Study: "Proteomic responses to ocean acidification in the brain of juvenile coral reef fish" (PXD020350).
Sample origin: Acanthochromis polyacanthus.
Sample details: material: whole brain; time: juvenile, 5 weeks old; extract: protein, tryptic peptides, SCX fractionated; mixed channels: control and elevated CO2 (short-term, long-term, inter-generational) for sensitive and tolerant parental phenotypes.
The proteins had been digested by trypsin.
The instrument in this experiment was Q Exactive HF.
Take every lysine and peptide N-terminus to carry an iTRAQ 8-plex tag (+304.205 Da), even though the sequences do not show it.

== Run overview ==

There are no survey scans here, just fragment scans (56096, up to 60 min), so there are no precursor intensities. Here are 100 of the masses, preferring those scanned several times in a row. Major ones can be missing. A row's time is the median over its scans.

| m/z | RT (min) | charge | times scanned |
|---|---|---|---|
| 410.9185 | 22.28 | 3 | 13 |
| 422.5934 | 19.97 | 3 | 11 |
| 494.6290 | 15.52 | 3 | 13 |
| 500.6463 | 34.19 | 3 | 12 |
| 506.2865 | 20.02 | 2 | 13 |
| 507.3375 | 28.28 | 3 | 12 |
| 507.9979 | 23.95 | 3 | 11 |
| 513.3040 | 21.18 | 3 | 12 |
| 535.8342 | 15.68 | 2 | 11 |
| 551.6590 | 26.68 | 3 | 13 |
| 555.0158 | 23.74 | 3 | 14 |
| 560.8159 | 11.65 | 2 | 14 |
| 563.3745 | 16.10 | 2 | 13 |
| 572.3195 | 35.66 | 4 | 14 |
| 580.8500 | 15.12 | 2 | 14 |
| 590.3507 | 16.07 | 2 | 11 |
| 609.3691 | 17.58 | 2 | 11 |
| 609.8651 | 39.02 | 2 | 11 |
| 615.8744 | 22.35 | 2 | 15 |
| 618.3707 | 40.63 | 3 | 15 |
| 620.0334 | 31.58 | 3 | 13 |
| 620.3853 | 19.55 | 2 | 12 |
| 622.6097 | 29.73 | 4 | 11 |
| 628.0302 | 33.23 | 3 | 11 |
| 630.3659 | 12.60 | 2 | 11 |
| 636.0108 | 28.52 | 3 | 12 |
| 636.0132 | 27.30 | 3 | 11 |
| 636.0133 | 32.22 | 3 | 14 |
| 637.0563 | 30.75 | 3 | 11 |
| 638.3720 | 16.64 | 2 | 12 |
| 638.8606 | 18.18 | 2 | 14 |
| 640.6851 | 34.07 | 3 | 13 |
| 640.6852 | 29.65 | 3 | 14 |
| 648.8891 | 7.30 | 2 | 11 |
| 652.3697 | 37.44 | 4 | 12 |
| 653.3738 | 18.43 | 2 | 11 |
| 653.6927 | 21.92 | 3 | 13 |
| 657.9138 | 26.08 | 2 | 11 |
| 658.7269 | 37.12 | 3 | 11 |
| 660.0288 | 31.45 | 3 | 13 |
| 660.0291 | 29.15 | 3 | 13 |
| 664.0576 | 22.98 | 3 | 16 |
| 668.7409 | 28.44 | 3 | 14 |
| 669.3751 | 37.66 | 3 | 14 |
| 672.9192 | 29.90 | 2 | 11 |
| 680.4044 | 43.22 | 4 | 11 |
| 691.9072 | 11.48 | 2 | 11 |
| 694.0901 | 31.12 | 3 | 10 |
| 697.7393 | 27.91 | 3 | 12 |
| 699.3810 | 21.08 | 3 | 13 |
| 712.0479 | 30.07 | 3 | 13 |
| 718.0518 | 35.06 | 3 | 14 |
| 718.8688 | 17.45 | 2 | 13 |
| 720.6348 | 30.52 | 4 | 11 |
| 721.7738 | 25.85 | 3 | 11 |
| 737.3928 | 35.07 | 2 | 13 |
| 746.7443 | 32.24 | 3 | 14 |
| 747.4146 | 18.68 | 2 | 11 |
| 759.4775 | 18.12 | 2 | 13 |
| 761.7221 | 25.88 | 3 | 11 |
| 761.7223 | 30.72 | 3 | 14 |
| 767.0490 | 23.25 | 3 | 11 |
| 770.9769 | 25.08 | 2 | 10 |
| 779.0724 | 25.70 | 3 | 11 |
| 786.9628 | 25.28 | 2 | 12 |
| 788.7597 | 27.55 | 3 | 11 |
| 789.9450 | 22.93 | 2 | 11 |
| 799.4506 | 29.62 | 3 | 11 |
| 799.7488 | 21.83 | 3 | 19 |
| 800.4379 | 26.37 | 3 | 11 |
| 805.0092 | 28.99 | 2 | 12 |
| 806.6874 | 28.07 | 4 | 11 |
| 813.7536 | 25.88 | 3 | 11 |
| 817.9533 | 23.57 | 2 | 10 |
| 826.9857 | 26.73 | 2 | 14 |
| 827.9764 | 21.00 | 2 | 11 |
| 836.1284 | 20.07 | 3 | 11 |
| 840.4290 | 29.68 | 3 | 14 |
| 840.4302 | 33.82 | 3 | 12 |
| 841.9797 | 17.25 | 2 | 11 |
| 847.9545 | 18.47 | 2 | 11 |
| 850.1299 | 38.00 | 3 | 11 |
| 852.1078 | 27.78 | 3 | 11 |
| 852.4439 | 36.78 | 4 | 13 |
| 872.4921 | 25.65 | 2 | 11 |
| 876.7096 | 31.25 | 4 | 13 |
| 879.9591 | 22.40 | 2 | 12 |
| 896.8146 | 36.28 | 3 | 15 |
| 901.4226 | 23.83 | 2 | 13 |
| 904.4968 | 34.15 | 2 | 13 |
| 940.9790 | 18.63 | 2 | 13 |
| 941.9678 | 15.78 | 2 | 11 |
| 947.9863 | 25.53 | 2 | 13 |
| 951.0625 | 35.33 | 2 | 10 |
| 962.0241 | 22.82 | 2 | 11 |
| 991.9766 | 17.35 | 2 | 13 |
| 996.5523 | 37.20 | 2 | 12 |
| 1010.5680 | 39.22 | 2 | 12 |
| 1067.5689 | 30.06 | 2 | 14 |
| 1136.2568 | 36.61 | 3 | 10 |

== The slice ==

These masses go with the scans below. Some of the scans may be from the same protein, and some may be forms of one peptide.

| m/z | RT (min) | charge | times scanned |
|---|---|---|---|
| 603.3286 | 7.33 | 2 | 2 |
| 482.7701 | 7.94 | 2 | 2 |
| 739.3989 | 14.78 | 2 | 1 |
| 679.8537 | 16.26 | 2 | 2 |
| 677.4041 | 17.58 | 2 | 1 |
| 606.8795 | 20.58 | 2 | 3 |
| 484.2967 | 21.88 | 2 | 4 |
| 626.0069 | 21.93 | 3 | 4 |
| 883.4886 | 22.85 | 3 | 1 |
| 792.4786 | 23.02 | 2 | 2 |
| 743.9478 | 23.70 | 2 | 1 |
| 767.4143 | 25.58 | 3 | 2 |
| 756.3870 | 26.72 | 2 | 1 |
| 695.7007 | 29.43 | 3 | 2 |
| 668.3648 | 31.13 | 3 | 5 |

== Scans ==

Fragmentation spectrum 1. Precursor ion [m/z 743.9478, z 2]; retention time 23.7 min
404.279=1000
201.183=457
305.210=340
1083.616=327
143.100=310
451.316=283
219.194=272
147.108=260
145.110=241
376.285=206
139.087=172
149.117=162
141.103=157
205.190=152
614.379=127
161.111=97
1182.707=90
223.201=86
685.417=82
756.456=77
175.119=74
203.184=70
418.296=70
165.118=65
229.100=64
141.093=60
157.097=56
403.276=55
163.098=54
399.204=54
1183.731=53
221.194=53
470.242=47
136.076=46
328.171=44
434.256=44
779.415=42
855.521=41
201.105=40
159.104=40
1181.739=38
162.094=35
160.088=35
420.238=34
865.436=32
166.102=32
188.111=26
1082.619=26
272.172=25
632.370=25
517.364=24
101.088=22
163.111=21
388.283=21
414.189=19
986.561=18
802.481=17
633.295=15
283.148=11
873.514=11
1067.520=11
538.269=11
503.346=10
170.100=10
Plausible peptides: {"VPMVAAYK": "almost certain"}
Fragment ions: y(1) +K at 451.316; y(2) +Y at 614.379; y(3) +A at 685.417; y(4) +A at 756.456; y(5) +V at 855.521; y(6) +M at 986.561; y(7) +P at 1083.616; b(1) +V at 404.279; b(3) +PM at 632.370; b(5) +VA at 802.481; b(6) +A at 873.514; a(1) at 376.285; int. PMV at 328.171; int. PMVA at 399.204; int. PMVAA at 470.242; imm Y at 136.076; tag ion at 305.210

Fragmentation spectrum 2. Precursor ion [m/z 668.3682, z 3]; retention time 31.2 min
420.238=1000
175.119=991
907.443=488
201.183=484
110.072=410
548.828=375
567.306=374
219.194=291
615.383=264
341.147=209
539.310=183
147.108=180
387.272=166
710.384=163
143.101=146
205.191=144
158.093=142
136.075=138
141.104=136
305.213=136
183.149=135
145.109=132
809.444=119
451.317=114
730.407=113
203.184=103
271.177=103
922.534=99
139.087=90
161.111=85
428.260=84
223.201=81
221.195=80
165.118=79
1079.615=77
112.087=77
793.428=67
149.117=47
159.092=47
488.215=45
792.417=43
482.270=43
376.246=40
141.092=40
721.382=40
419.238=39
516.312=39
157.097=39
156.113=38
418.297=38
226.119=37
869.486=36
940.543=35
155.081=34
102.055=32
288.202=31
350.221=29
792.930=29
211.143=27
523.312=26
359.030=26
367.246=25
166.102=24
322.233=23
Plausible peptides: {"DFPGADPLRDVEVLR": "almost certain"}
Fragment ions: y(1) +R at 175.119; y(2) +L at 288.202; y(3) +V at 387.272; y(4) +E at 516.312; y(5) +V at 615.383; y(6) +D at 730.407; y(9)^2 +PLR at 548.828; b(1) +D at 420.238; b(2) +F at 567.306; b(4) +PG at 721.382; b(5) +A at 792.417; b(6) +D at 907.443; y(1)-NH3 at 158.093; y(2)-NH3 at 271.177; y(7)-NH3 at 869.486; y(9)-NH3 at 1079.615; y(13)-NH3^2 at 710.384; a(2) at 539.310; int. PG at 155.081; int. PL-CO at 183.149; int. PL at 211.143; int. PGA at 226.119; int. PGAD at 341.147; int. PLR at 367.246; int. DPLR at 482.270; imm E at 102.055; imm R-NH3 at 112.087; tag ion at 305.213

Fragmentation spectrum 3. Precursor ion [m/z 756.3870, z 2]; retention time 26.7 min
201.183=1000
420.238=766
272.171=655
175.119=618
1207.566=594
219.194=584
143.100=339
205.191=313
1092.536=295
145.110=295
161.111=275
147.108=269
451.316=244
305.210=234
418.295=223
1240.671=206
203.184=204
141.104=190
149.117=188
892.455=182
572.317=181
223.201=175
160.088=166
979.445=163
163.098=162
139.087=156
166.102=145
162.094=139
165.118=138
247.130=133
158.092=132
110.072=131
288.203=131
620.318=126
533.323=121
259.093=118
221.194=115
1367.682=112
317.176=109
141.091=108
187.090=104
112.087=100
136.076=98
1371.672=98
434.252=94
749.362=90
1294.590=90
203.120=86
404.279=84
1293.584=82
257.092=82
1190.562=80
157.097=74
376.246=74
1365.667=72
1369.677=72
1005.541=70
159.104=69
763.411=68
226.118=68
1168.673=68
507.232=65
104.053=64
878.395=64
Plausible peptides: {"DITEEIMSGGR": "almost certain"}
Fragment ions: y(1) +R at 175.119; y(5) at 507.232; y(6) +I at 620.318; y(7) +E at 749.362; y(8) +E at 878.395; y(9) +T at 979.445; y(10) +I at 1092.536; b(1) +D at 420.238; b(2) +I at 533.323; b(4) +TE at 763.411; b(5) +E at 892.455; b(6) +I at 1005.541; y(1)-NH3 at 158.092; imm M at 104.053; imm R-NH3 at 112.087; tag ion at 305.210

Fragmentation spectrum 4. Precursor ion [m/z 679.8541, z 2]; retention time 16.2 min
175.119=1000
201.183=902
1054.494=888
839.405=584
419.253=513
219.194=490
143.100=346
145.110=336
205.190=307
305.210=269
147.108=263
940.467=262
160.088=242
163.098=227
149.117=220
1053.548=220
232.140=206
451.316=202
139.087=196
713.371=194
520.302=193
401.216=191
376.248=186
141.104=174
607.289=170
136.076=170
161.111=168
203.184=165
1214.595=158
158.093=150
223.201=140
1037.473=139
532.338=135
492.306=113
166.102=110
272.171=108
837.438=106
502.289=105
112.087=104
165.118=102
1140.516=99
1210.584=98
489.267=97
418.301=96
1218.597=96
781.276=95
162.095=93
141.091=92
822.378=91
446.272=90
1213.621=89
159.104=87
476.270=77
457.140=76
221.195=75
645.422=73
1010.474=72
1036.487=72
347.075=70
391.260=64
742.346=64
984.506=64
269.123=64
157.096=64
Plausible peptides: {"NTPGYFAER": "almost certain"}
Fragment ions: y(1) +R at 175.119; y(6) at 742.346; y(7) +P at 839.405; y(8) +T at 940.467; b(1) +N at 419.253; b(2) +T at 520.302; b(5) +PGY at 837.438; b(6) +F at 984.506; y(1)-NH3 at 158.093; y(7)-NH3 at 822.378; b(2)-H2O at 502.289; a(1) at 391.260; a(2) at 492.306; imm R-NH3 at 112.087; imm Y at 136.076; tag ion at 305.210

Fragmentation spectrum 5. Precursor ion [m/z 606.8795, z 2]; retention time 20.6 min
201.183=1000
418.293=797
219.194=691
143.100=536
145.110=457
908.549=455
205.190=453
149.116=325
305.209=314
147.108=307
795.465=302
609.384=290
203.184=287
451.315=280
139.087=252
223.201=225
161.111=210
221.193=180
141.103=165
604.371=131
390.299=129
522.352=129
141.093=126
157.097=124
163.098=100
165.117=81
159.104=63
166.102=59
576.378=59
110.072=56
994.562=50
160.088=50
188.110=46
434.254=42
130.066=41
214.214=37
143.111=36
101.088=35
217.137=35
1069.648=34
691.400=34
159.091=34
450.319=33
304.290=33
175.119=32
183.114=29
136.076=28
Plausible peptides: unknown

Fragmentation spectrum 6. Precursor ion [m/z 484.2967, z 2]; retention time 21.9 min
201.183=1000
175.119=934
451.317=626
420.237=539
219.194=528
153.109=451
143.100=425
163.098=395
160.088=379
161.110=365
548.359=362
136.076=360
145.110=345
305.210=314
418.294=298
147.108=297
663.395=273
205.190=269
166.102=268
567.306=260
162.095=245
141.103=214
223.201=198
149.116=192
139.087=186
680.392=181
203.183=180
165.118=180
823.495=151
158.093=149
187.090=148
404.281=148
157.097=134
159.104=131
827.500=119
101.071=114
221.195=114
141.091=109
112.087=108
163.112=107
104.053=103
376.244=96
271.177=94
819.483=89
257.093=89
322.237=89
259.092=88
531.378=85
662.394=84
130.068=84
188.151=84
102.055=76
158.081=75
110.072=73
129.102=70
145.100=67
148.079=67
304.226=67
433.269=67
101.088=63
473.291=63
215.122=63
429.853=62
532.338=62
Plausible peptides: unassigned

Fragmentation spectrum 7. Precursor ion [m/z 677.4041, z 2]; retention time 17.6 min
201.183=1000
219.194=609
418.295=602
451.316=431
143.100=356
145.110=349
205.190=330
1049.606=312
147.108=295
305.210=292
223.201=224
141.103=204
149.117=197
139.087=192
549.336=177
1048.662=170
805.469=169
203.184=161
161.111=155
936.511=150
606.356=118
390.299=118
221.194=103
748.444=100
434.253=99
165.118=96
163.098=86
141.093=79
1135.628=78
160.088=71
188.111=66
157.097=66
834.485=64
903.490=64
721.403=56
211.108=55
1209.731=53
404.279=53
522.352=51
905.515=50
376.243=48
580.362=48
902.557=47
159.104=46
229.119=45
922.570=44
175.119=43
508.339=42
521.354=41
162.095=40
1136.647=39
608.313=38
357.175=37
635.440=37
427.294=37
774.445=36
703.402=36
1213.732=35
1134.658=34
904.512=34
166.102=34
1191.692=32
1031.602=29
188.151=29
Plausible peptides: {"LMGPAEK": "almost certain"}
Fragment ions: y(1) +K at 451.316; y(2) +E at 580.362; y(4) +PA at 748.444; y(5) +G at 805.469; y(6) +M at 936.511; b(1) +L at 418.295; b(2) +M at 549.336; b(3) +G at 606.356; b(4) +P at 703.402; b(5) +A at 774.445; b(6) +E at 903.490; a(1) at 390.299; tag ion at 305.210

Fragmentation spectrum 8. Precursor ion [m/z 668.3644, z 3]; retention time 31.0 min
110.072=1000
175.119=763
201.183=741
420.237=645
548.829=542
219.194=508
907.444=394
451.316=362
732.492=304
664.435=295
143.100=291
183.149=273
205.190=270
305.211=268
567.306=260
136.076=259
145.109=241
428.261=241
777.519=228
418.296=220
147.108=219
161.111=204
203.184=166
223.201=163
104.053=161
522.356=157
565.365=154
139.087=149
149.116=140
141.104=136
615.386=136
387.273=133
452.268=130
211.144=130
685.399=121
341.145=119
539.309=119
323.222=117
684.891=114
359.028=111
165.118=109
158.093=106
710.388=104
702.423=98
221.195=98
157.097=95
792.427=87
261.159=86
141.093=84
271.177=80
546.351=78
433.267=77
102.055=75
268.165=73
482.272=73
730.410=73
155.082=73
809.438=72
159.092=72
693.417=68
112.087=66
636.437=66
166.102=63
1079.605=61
Same precursor as scan 2 and at about the same time. The peaks in common include scan 2's b(2), b(5), b(6), y(1), y(3), y(5), y(6) and y(9)^2.
Plausible peptides: {"DFPGADPLRDVEVLR": "almost certain"}
Fragment ions: y(1) +R at 175.119; y(3) +VL at 387.273; y(5) +VE at 615.386; y(6) +D at 730.410; y(9)^2 +PLR at 548.829; b(1) +D at 420.237; b(2) +F at 567.306; b(5) +PGA at 792.427; b(6) +D at 907.444; y(1)-NH3 at 158.093; y(2)-NH3 at 271.177; y(9)-NH3 at 1079.605; y(13)-NH3^2 at 710.388; a(2) at 539.309; int. PGAD at 341.145; int. DPLR at 482.272; imm E at 102.055; imm R-NH3 at 112.087; tag ion at 305.211

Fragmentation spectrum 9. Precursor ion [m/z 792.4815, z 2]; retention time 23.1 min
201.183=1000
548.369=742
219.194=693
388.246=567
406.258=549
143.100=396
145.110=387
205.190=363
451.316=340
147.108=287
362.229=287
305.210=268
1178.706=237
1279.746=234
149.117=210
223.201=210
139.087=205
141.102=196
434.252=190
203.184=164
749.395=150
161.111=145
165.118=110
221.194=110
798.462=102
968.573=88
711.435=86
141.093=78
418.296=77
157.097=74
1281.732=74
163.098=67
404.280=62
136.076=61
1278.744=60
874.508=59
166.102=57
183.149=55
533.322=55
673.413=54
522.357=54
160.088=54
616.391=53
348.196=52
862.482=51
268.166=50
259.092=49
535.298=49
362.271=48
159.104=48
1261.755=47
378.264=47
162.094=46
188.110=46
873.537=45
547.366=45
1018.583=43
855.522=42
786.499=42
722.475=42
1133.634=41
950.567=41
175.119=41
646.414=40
Plausible peptides: {"ETVDISLAK": "highly likely"}
Fragment ions: y(1) +K at 451.316; y(2) +A at 522.357; y(4) +SL at 722.475; y(6) +DI at 950.567; b(1) +E at 434.252; b(2) +T at 535.298; b(4) +VD at 749.395; b(5) +I at 862.482; b(8) +SLA at 1133.634; a(1) at 406.258; tag ion at 305.210

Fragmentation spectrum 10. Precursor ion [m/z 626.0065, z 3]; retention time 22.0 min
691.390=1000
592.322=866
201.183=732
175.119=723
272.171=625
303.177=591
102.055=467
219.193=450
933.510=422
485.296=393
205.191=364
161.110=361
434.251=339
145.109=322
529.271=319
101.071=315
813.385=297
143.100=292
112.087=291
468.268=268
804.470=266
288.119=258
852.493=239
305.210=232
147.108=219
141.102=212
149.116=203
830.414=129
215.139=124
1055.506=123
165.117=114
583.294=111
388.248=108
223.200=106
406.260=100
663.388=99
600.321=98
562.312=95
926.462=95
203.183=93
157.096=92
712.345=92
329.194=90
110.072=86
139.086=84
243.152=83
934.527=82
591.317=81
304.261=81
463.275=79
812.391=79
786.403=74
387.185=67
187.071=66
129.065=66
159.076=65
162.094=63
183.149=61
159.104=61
Plausible peptides: {"TGEVIELTEDGRPR": "almost certain"}
Fragment ions: y(1) +R at 175.119; y(2) +P at 272.171; y(4) +GR at 485.296; y(4)^2 at 243.152; y(5) +D at 600.321; y(7) +TE at 830.414; b(1) +T at 406.260; b(2) +G at 463.275; b(3) +E at 592.322; b(4) +V at 691.390; b(5) +I at 804.470; b(6) +E at 933.510; y(4)-NH3 at 468.268; y(5)-NH3 at 583.294; y(6)-NH3 at 712.345; y(7)-H2O at 812.391; y(7)-NH3 at 813.385; y(8)-NH3 at 926.462; y(9)-NH3 at 1055.506; int. GE-CO at 159.076; int. GE at 187.071; int. LT at 215.139; imm E at 102.055; imm R-NH3 at 112.087; tag ion at 305.210

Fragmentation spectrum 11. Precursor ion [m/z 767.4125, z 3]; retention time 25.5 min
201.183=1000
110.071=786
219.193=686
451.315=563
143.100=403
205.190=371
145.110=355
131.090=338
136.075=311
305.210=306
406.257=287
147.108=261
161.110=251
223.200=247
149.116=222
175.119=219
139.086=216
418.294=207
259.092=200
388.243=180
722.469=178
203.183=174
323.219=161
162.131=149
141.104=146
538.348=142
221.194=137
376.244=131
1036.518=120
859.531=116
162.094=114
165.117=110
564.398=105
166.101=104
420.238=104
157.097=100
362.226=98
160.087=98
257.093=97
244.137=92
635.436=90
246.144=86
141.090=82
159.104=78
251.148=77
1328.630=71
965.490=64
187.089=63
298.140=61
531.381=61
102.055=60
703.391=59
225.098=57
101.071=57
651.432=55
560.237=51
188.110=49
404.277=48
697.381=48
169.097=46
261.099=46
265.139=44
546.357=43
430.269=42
Plausible peptides: {"TPAEFDAYELHSAIK": "almost certain"}
Fragment ions: y(1) +K at 451.315; y(2) +I at 564.398; y(3) +A at 635.436; y(4) +S at 722.469; y(5) +H at 859.531; y(5)^2 at 430.269; b(1) +T at 406.257; b(4) +PAE at 703.391; b(6) +FD at 965.490; b(7) +A at 1036.518; b(9) +YE at 1328.630; a(3) at 546.357; int. PAE at 298.140; int. PAEFD at 560.237; imm E at 102.055; imm H at 110.071; imm Y at 136.075; tag ion at 305.210

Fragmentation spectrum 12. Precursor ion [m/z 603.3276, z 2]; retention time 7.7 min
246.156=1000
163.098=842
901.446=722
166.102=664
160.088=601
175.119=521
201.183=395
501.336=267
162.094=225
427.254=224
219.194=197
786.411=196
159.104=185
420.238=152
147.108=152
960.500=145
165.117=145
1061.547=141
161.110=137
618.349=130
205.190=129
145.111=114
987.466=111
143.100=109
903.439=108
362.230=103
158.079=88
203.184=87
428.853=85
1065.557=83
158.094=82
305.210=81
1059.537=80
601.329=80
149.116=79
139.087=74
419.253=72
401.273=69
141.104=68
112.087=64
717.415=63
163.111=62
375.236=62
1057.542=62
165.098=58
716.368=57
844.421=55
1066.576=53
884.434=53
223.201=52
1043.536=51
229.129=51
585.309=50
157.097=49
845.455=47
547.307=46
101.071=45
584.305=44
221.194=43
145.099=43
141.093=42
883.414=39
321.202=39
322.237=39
Plausible peptides: {"GGAGAVQDAR": "almost certain"}
Fragment ions: y(1) +R at 175.119; y(2) +A at 246.156; y(7) at 716.368; y(9) +GA at 844.421; b(1) +G at 362.230; b(2) +G at 419.253; b(4) +AG at 547.307; b(5) +A at 618.349; b(6) +V at 717.415; b(8) +QD at 960.500; y(1)-NH3 at 158.094; y(2)-NH3 at 229.129; imm Q at 101.071; imm R-NH3 at 112.087; tag ion at 305.210

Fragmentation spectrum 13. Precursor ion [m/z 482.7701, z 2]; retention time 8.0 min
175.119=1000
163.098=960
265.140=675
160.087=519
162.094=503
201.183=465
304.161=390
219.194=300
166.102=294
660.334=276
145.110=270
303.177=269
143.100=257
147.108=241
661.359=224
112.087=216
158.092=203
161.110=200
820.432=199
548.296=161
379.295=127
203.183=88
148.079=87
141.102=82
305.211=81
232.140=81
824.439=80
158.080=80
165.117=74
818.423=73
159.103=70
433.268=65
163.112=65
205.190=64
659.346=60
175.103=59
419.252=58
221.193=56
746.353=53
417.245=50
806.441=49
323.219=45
Plausible peptides: no confident match

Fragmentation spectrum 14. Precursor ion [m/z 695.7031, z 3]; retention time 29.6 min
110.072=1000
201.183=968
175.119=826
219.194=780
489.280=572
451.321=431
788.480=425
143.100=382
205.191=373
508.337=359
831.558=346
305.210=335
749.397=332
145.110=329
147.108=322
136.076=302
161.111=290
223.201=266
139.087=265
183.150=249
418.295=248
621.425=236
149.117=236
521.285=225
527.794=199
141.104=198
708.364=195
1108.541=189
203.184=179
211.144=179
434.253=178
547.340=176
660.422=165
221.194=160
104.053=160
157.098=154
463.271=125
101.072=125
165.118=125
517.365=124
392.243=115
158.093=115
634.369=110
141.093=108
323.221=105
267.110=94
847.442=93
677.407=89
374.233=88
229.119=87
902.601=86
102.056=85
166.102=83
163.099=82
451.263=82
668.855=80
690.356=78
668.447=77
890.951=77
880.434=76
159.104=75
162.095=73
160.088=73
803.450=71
Plausible peptides: {"SEIDMLDIRQEYLR": "almost certain"}
Fragment ions: y(1) +R at 175.119; y(3) +YL at 451.263; y(5) +QE at 708.364; y(7)^2 +IR at 489.280; y(10)^2 +MLD at 668.855; y(13)^2 +EID at 847.442; b(1) +S at 392.243; b(2) +E at 521.285; b(3) +I at 634.369; b(4) +D at 749.397; b(5) +M at 880.434; b(7) +LD at 1108.541; y(1)-NH3 at 158.093; y(5)-H2O at 690.356; b(12)-NH3^2 at 890.951; imm Q at 101.072; imm E at 102.056; imm M at 104.053; imm Y at 136.076; tag ion at 305.210
Probable co-eluting peptide: ELLQHEMAPLLGK, 3+, precursor 696.41. Ions: y(2) at 508.337; b(2) at 547.340; y(3) at 621.425; b(3) at 660.422; b(4) at 788.480; y(5) at 831.558

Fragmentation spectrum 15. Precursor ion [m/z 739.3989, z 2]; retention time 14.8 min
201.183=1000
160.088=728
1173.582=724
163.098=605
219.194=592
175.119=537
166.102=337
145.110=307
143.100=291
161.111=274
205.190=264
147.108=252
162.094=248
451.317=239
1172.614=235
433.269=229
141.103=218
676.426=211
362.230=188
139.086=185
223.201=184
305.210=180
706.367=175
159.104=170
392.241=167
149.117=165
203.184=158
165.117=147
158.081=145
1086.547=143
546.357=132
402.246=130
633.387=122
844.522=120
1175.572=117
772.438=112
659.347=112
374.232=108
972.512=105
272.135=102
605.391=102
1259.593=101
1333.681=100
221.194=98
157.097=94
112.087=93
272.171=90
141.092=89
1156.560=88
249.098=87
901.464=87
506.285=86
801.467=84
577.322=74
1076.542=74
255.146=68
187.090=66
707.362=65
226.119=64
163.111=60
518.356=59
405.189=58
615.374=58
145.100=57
Plausible peptides: {"SNAEIQEINR": "almost certain"}
Fragment ions: y(1) +R at 175.119; y(3) +IN at 402.246; y(5) +QE at 659.347; y(6) +I at 772.438; y(7) +E at 901.464; y(8) +A at 972.512; y(9) +N at 1086.547; b(1) +S at 392.241; b(2) +N at 506.285; b(3) +A at 577.322; b(4) +E at 706.367; b(7) +IQE at 1076.542; y(2)-NH3 at 272.135; b(8)-NH3 at 1172.614; imm R-NH3 at 112.087; tag ion at 305.210
Probable co-eluting peptide: GALSPAPQK, 2+, precursor 738.95. Ions: b(2) at 433.269; y(1) at 451.317; b(3) at 546.357; b(4) at 633.387; y(3) at 676.426; y(5) at 844.522

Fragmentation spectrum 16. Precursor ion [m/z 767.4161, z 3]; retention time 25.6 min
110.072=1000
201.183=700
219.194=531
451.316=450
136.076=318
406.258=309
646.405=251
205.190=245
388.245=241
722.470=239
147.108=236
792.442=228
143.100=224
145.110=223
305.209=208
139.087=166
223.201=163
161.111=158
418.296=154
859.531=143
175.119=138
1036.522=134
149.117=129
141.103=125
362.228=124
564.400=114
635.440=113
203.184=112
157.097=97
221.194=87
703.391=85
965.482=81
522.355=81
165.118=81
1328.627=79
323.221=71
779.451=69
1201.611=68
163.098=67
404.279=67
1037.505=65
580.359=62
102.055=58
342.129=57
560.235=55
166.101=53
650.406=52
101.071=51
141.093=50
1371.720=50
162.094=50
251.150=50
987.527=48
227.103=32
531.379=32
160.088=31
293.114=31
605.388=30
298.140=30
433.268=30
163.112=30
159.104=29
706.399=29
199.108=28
Same precursor as scan 11 and at about the same time. The peaks in common include that scan's b(6), b(7), b(9), y(1), y(2), y(3), y(4) and y(5).
Plausible peptides: {"TPAEFDAYELHSAIK": "almost certain"}
Fragment ions: y(1) +K at 451.316; y(2) +I at 564.400; y(3) +A at 635.440; y(4) +S at 722.470; y(5) +H at 859.531; b(1) +T at 406.258; b(4) +PAE at 703.391; b(6) +FD at 965.482; b(7) +A at 1036.522; b(9) +YE at 1328.627; int. PAE at 298.140; int. PAEFD at 560.235; imm E at 102.055; imm H at 110.072; imm Y at 136.076; tag ion at 305.209

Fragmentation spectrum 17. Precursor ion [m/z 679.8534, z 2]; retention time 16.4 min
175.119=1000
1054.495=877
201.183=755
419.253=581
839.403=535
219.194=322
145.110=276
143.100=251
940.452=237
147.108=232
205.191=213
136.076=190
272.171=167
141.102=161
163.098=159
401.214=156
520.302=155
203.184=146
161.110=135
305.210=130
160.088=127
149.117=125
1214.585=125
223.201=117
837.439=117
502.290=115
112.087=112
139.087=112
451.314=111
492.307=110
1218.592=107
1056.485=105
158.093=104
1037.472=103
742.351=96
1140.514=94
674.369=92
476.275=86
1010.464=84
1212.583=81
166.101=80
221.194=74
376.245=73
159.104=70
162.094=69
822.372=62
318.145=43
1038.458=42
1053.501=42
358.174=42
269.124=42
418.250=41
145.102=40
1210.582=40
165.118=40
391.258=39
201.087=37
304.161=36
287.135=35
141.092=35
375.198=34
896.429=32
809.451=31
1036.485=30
The same precursor as scan 4 and at about the same time. Shared peaks include scan 4's b(1), b(2), b(5), y(1), y(6), y(7) and y(8).
Plausible peptides: {"NTPGYFAER": "almost certain"}
Fragment ions: y(1) +R at 175.119; y(2) +E at 304.161; y(3) +A at 375.198; y(6) +GYF at 742.351; y(7) +P at 839.403; y(8) +T at 940.452; b(1) +N at 419.253; b(2) +T at 520.302; b(5) +PGY at 837.439; y(1)-NH3 at 158.093; y(2)-NH3 at 287.135; y(3)-NH3 at 358.174; y(7)-NH3 at 822.372; b(2)-H2O at 502.290; a(1) at 391.258; a(2) at 492.307; int. PGY at 318.145; imm R-NH3 at 112.087; imm Y at 136.076; tag ion at 305.210

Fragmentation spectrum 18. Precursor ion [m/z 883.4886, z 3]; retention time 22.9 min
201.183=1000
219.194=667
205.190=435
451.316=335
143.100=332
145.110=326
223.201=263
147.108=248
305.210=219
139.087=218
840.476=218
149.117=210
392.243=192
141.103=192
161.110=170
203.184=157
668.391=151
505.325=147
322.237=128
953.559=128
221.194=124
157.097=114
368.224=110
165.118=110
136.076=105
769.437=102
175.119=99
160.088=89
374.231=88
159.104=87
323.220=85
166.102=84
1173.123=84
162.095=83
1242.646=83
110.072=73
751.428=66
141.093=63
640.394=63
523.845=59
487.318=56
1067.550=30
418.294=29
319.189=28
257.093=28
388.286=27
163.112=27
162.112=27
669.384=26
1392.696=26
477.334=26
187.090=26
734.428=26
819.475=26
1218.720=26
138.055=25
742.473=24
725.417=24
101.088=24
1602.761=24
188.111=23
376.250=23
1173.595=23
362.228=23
Plausible peptides: {"SLYTAISSDTSGDYKK": "almost certain"}
Fragment ions: y(1) +K at 451.316; y(3)^2 +YK at 523.845; y(5) +GD at 1218.720; b(1) +S at 392.243; b(2) +L at 505.325; b(3) +Y at 668.391; b(4) +T at 769.437; b(5) +A at 840.476; b(6) +I at 953.559; b(9) +SSD at 1242.646; b(13) at 1602.761; b(2)-H2O at 487.318; b(4)-H2O at 751.428; a(2) at 477.334; a(3) at 640.394; imm Y at 136.076; tag ion at 305.210

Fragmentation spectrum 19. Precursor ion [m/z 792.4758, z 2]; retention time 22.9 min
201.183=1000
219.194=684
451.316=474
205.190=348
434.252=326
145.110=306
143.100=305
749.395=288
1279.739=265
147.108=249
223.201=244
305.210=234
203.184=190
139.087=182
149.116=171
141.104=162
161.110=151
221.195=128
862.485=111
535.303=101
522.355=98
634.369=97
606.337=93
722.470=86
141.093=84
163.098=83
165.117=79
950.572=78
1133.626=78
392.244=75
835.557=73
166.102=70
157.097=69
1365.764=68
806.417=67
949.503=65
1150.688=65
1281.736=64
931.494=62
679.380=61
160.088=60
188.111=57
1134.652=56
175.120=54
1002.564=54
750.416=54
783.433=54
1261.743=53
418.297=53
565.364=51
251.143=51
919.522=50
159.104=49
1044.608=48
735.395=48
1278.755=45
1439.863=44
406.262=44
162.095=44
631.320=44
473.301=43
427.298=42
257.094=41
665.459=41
The same precursor as scan 9 and at about the same time. The peaks in common include that scan's b(2), b(4), b(5), b(8), y(1), y(2), y(4) and y(6).
Plausible peptides: {"ETVDISLAK": "almost certain"}
Fragment ions: y(1) +K at 451.316; y(2) +A at 522.355; y(4) +SL at 722.470; y(5) +I at 835.557; y(6) +D at 950.572; y(8) +TV at 1150.688; b(1) +E at 434.252; b(2) +T at 535.303; b(3) +V at 634.369; b(4) +D at 749.395; b(5) +I at 862.485; b(6) +S at 949.503; b(8) +LA at 1133.626; b(6)-H2O at 931.494; b(7)-H2O at 1044.608; a(1) at 406.262; tag ion at 305.210

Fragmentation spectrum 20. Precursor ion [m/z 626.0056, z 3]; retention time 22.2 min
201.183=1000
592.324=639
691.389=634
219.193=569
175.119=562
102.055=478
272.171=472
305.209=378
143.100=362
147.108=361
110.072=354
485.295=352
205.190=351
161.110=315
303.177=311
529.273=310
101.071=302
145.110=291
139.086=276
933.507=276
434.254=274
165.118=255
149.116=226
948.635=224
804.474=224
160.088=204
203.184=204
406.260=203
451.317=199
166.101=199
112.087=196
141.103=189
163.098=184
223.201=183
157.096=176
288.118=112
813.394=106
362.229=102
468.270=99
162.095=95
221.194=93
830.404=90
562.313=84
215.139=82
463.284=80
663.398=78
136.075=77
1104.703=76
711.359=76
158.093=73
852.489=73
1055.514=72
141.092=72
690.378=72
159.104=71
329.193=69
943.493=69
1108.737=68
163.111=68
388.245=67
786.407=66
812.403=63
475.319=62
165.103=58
Same precursor as scan 10 and at about the same time. The peaks in common include scan 10's b(3), b(4), b(5), b(6), y(1), y(2), y(4) and y(7).
Plausible peptides: {"TGEVIELTEDGRPR": "almost certain"}
Fragment ions: y(1) +R at 175.119; y(2) +P at 272.171; y(4) +GR at 485.295; y(7) +TED at 830.404; y(8) +L at 943.493; b(1) +T at 406.260; b(2) +G at 463.284; b(3) +E at 592.324; b(4) +V at 691.389; b(5) +I at 804.474; b(6) +E at 933.507; y(1)-NH3 at 158.093; y(4)-NH3 at 468.270; y(6)-H2O at 711.359; y(7)-H2O at 812.403; y(7)-NH3 at 813.394; y(9)-NH3 at 1055.514; a(4) at 663.398; imm E at 102.055; imm R-NH3 at 112.087; tag ion at 305.209

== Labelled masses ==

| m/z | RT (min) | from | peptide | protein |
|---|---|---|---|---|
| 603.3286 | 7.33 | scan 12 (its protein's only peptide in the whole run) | GGAGAVQDAR | DNA polymerase delta interacting protein 3 (A0A3Q1FLG9) (rests on one peptide) |
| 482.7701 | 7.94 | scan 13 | no label | - |
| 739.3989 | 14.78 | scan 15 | SNAEIQEINR | Annexin (A0A3Q1FMW2) |
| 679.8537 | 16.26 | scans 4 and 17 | NTPGYFAER | Annexin (A0A3Q1FMW2) |
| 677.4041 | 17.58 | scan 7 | LMGPAEK | Solute carrier family 17 member 6b (A0A3Q1F0K8) |
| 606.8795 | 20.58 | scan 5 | no label | - |
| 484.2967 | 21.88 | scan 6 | no label | - |
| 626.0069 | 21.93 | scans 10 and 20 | TGEVIELTEDGRPR | Solute carrier family 17 member 6b (A0A3Q1F0K8) |
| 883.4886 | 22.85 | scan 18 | SLYTAISSDTSGDYKK | Annexin (A0A3Q1FMW2) |
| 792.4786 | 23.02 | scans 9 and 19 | ETVDISLAK | Annexin (A0A3Q1FMW2) |
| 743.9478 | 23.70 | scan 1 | VPMVAAYK | Annexin (A0A3Q1FMW2) |
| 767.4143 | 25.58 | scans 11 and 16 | TPAEFDAYELHSAIK | a variant or close relative of Annexin (A0A3Q1FMW2) |
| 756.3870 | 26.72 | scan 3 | DITEEIMSGGR | Eukaryotic translation initiation factor 4 gamma 1 (A0A3Q1F412) |
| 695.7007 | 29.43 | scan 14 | SEIDMLDIRQEYLR | Annexin (A0A3Q1FMW2) |
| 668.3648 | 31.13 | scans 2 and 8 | DFPGADPLRDVEVLR | Annexin (A0A3Q1FMW2) |

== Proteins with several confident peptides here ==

- Scans 1, 2, 4, 8, 9, 11, 14, 15, 16, 17, 18 and 19: 8 peptides of Annexin (A0A3Q1FMW2) or of its close relatives.
- Scans 7, 10 and 20: 2 peptides of Solute carrier family 17 member 6b (A0A3Q1F0K8). These scans cover residues 33-46 and 289-295 of its 581 residues.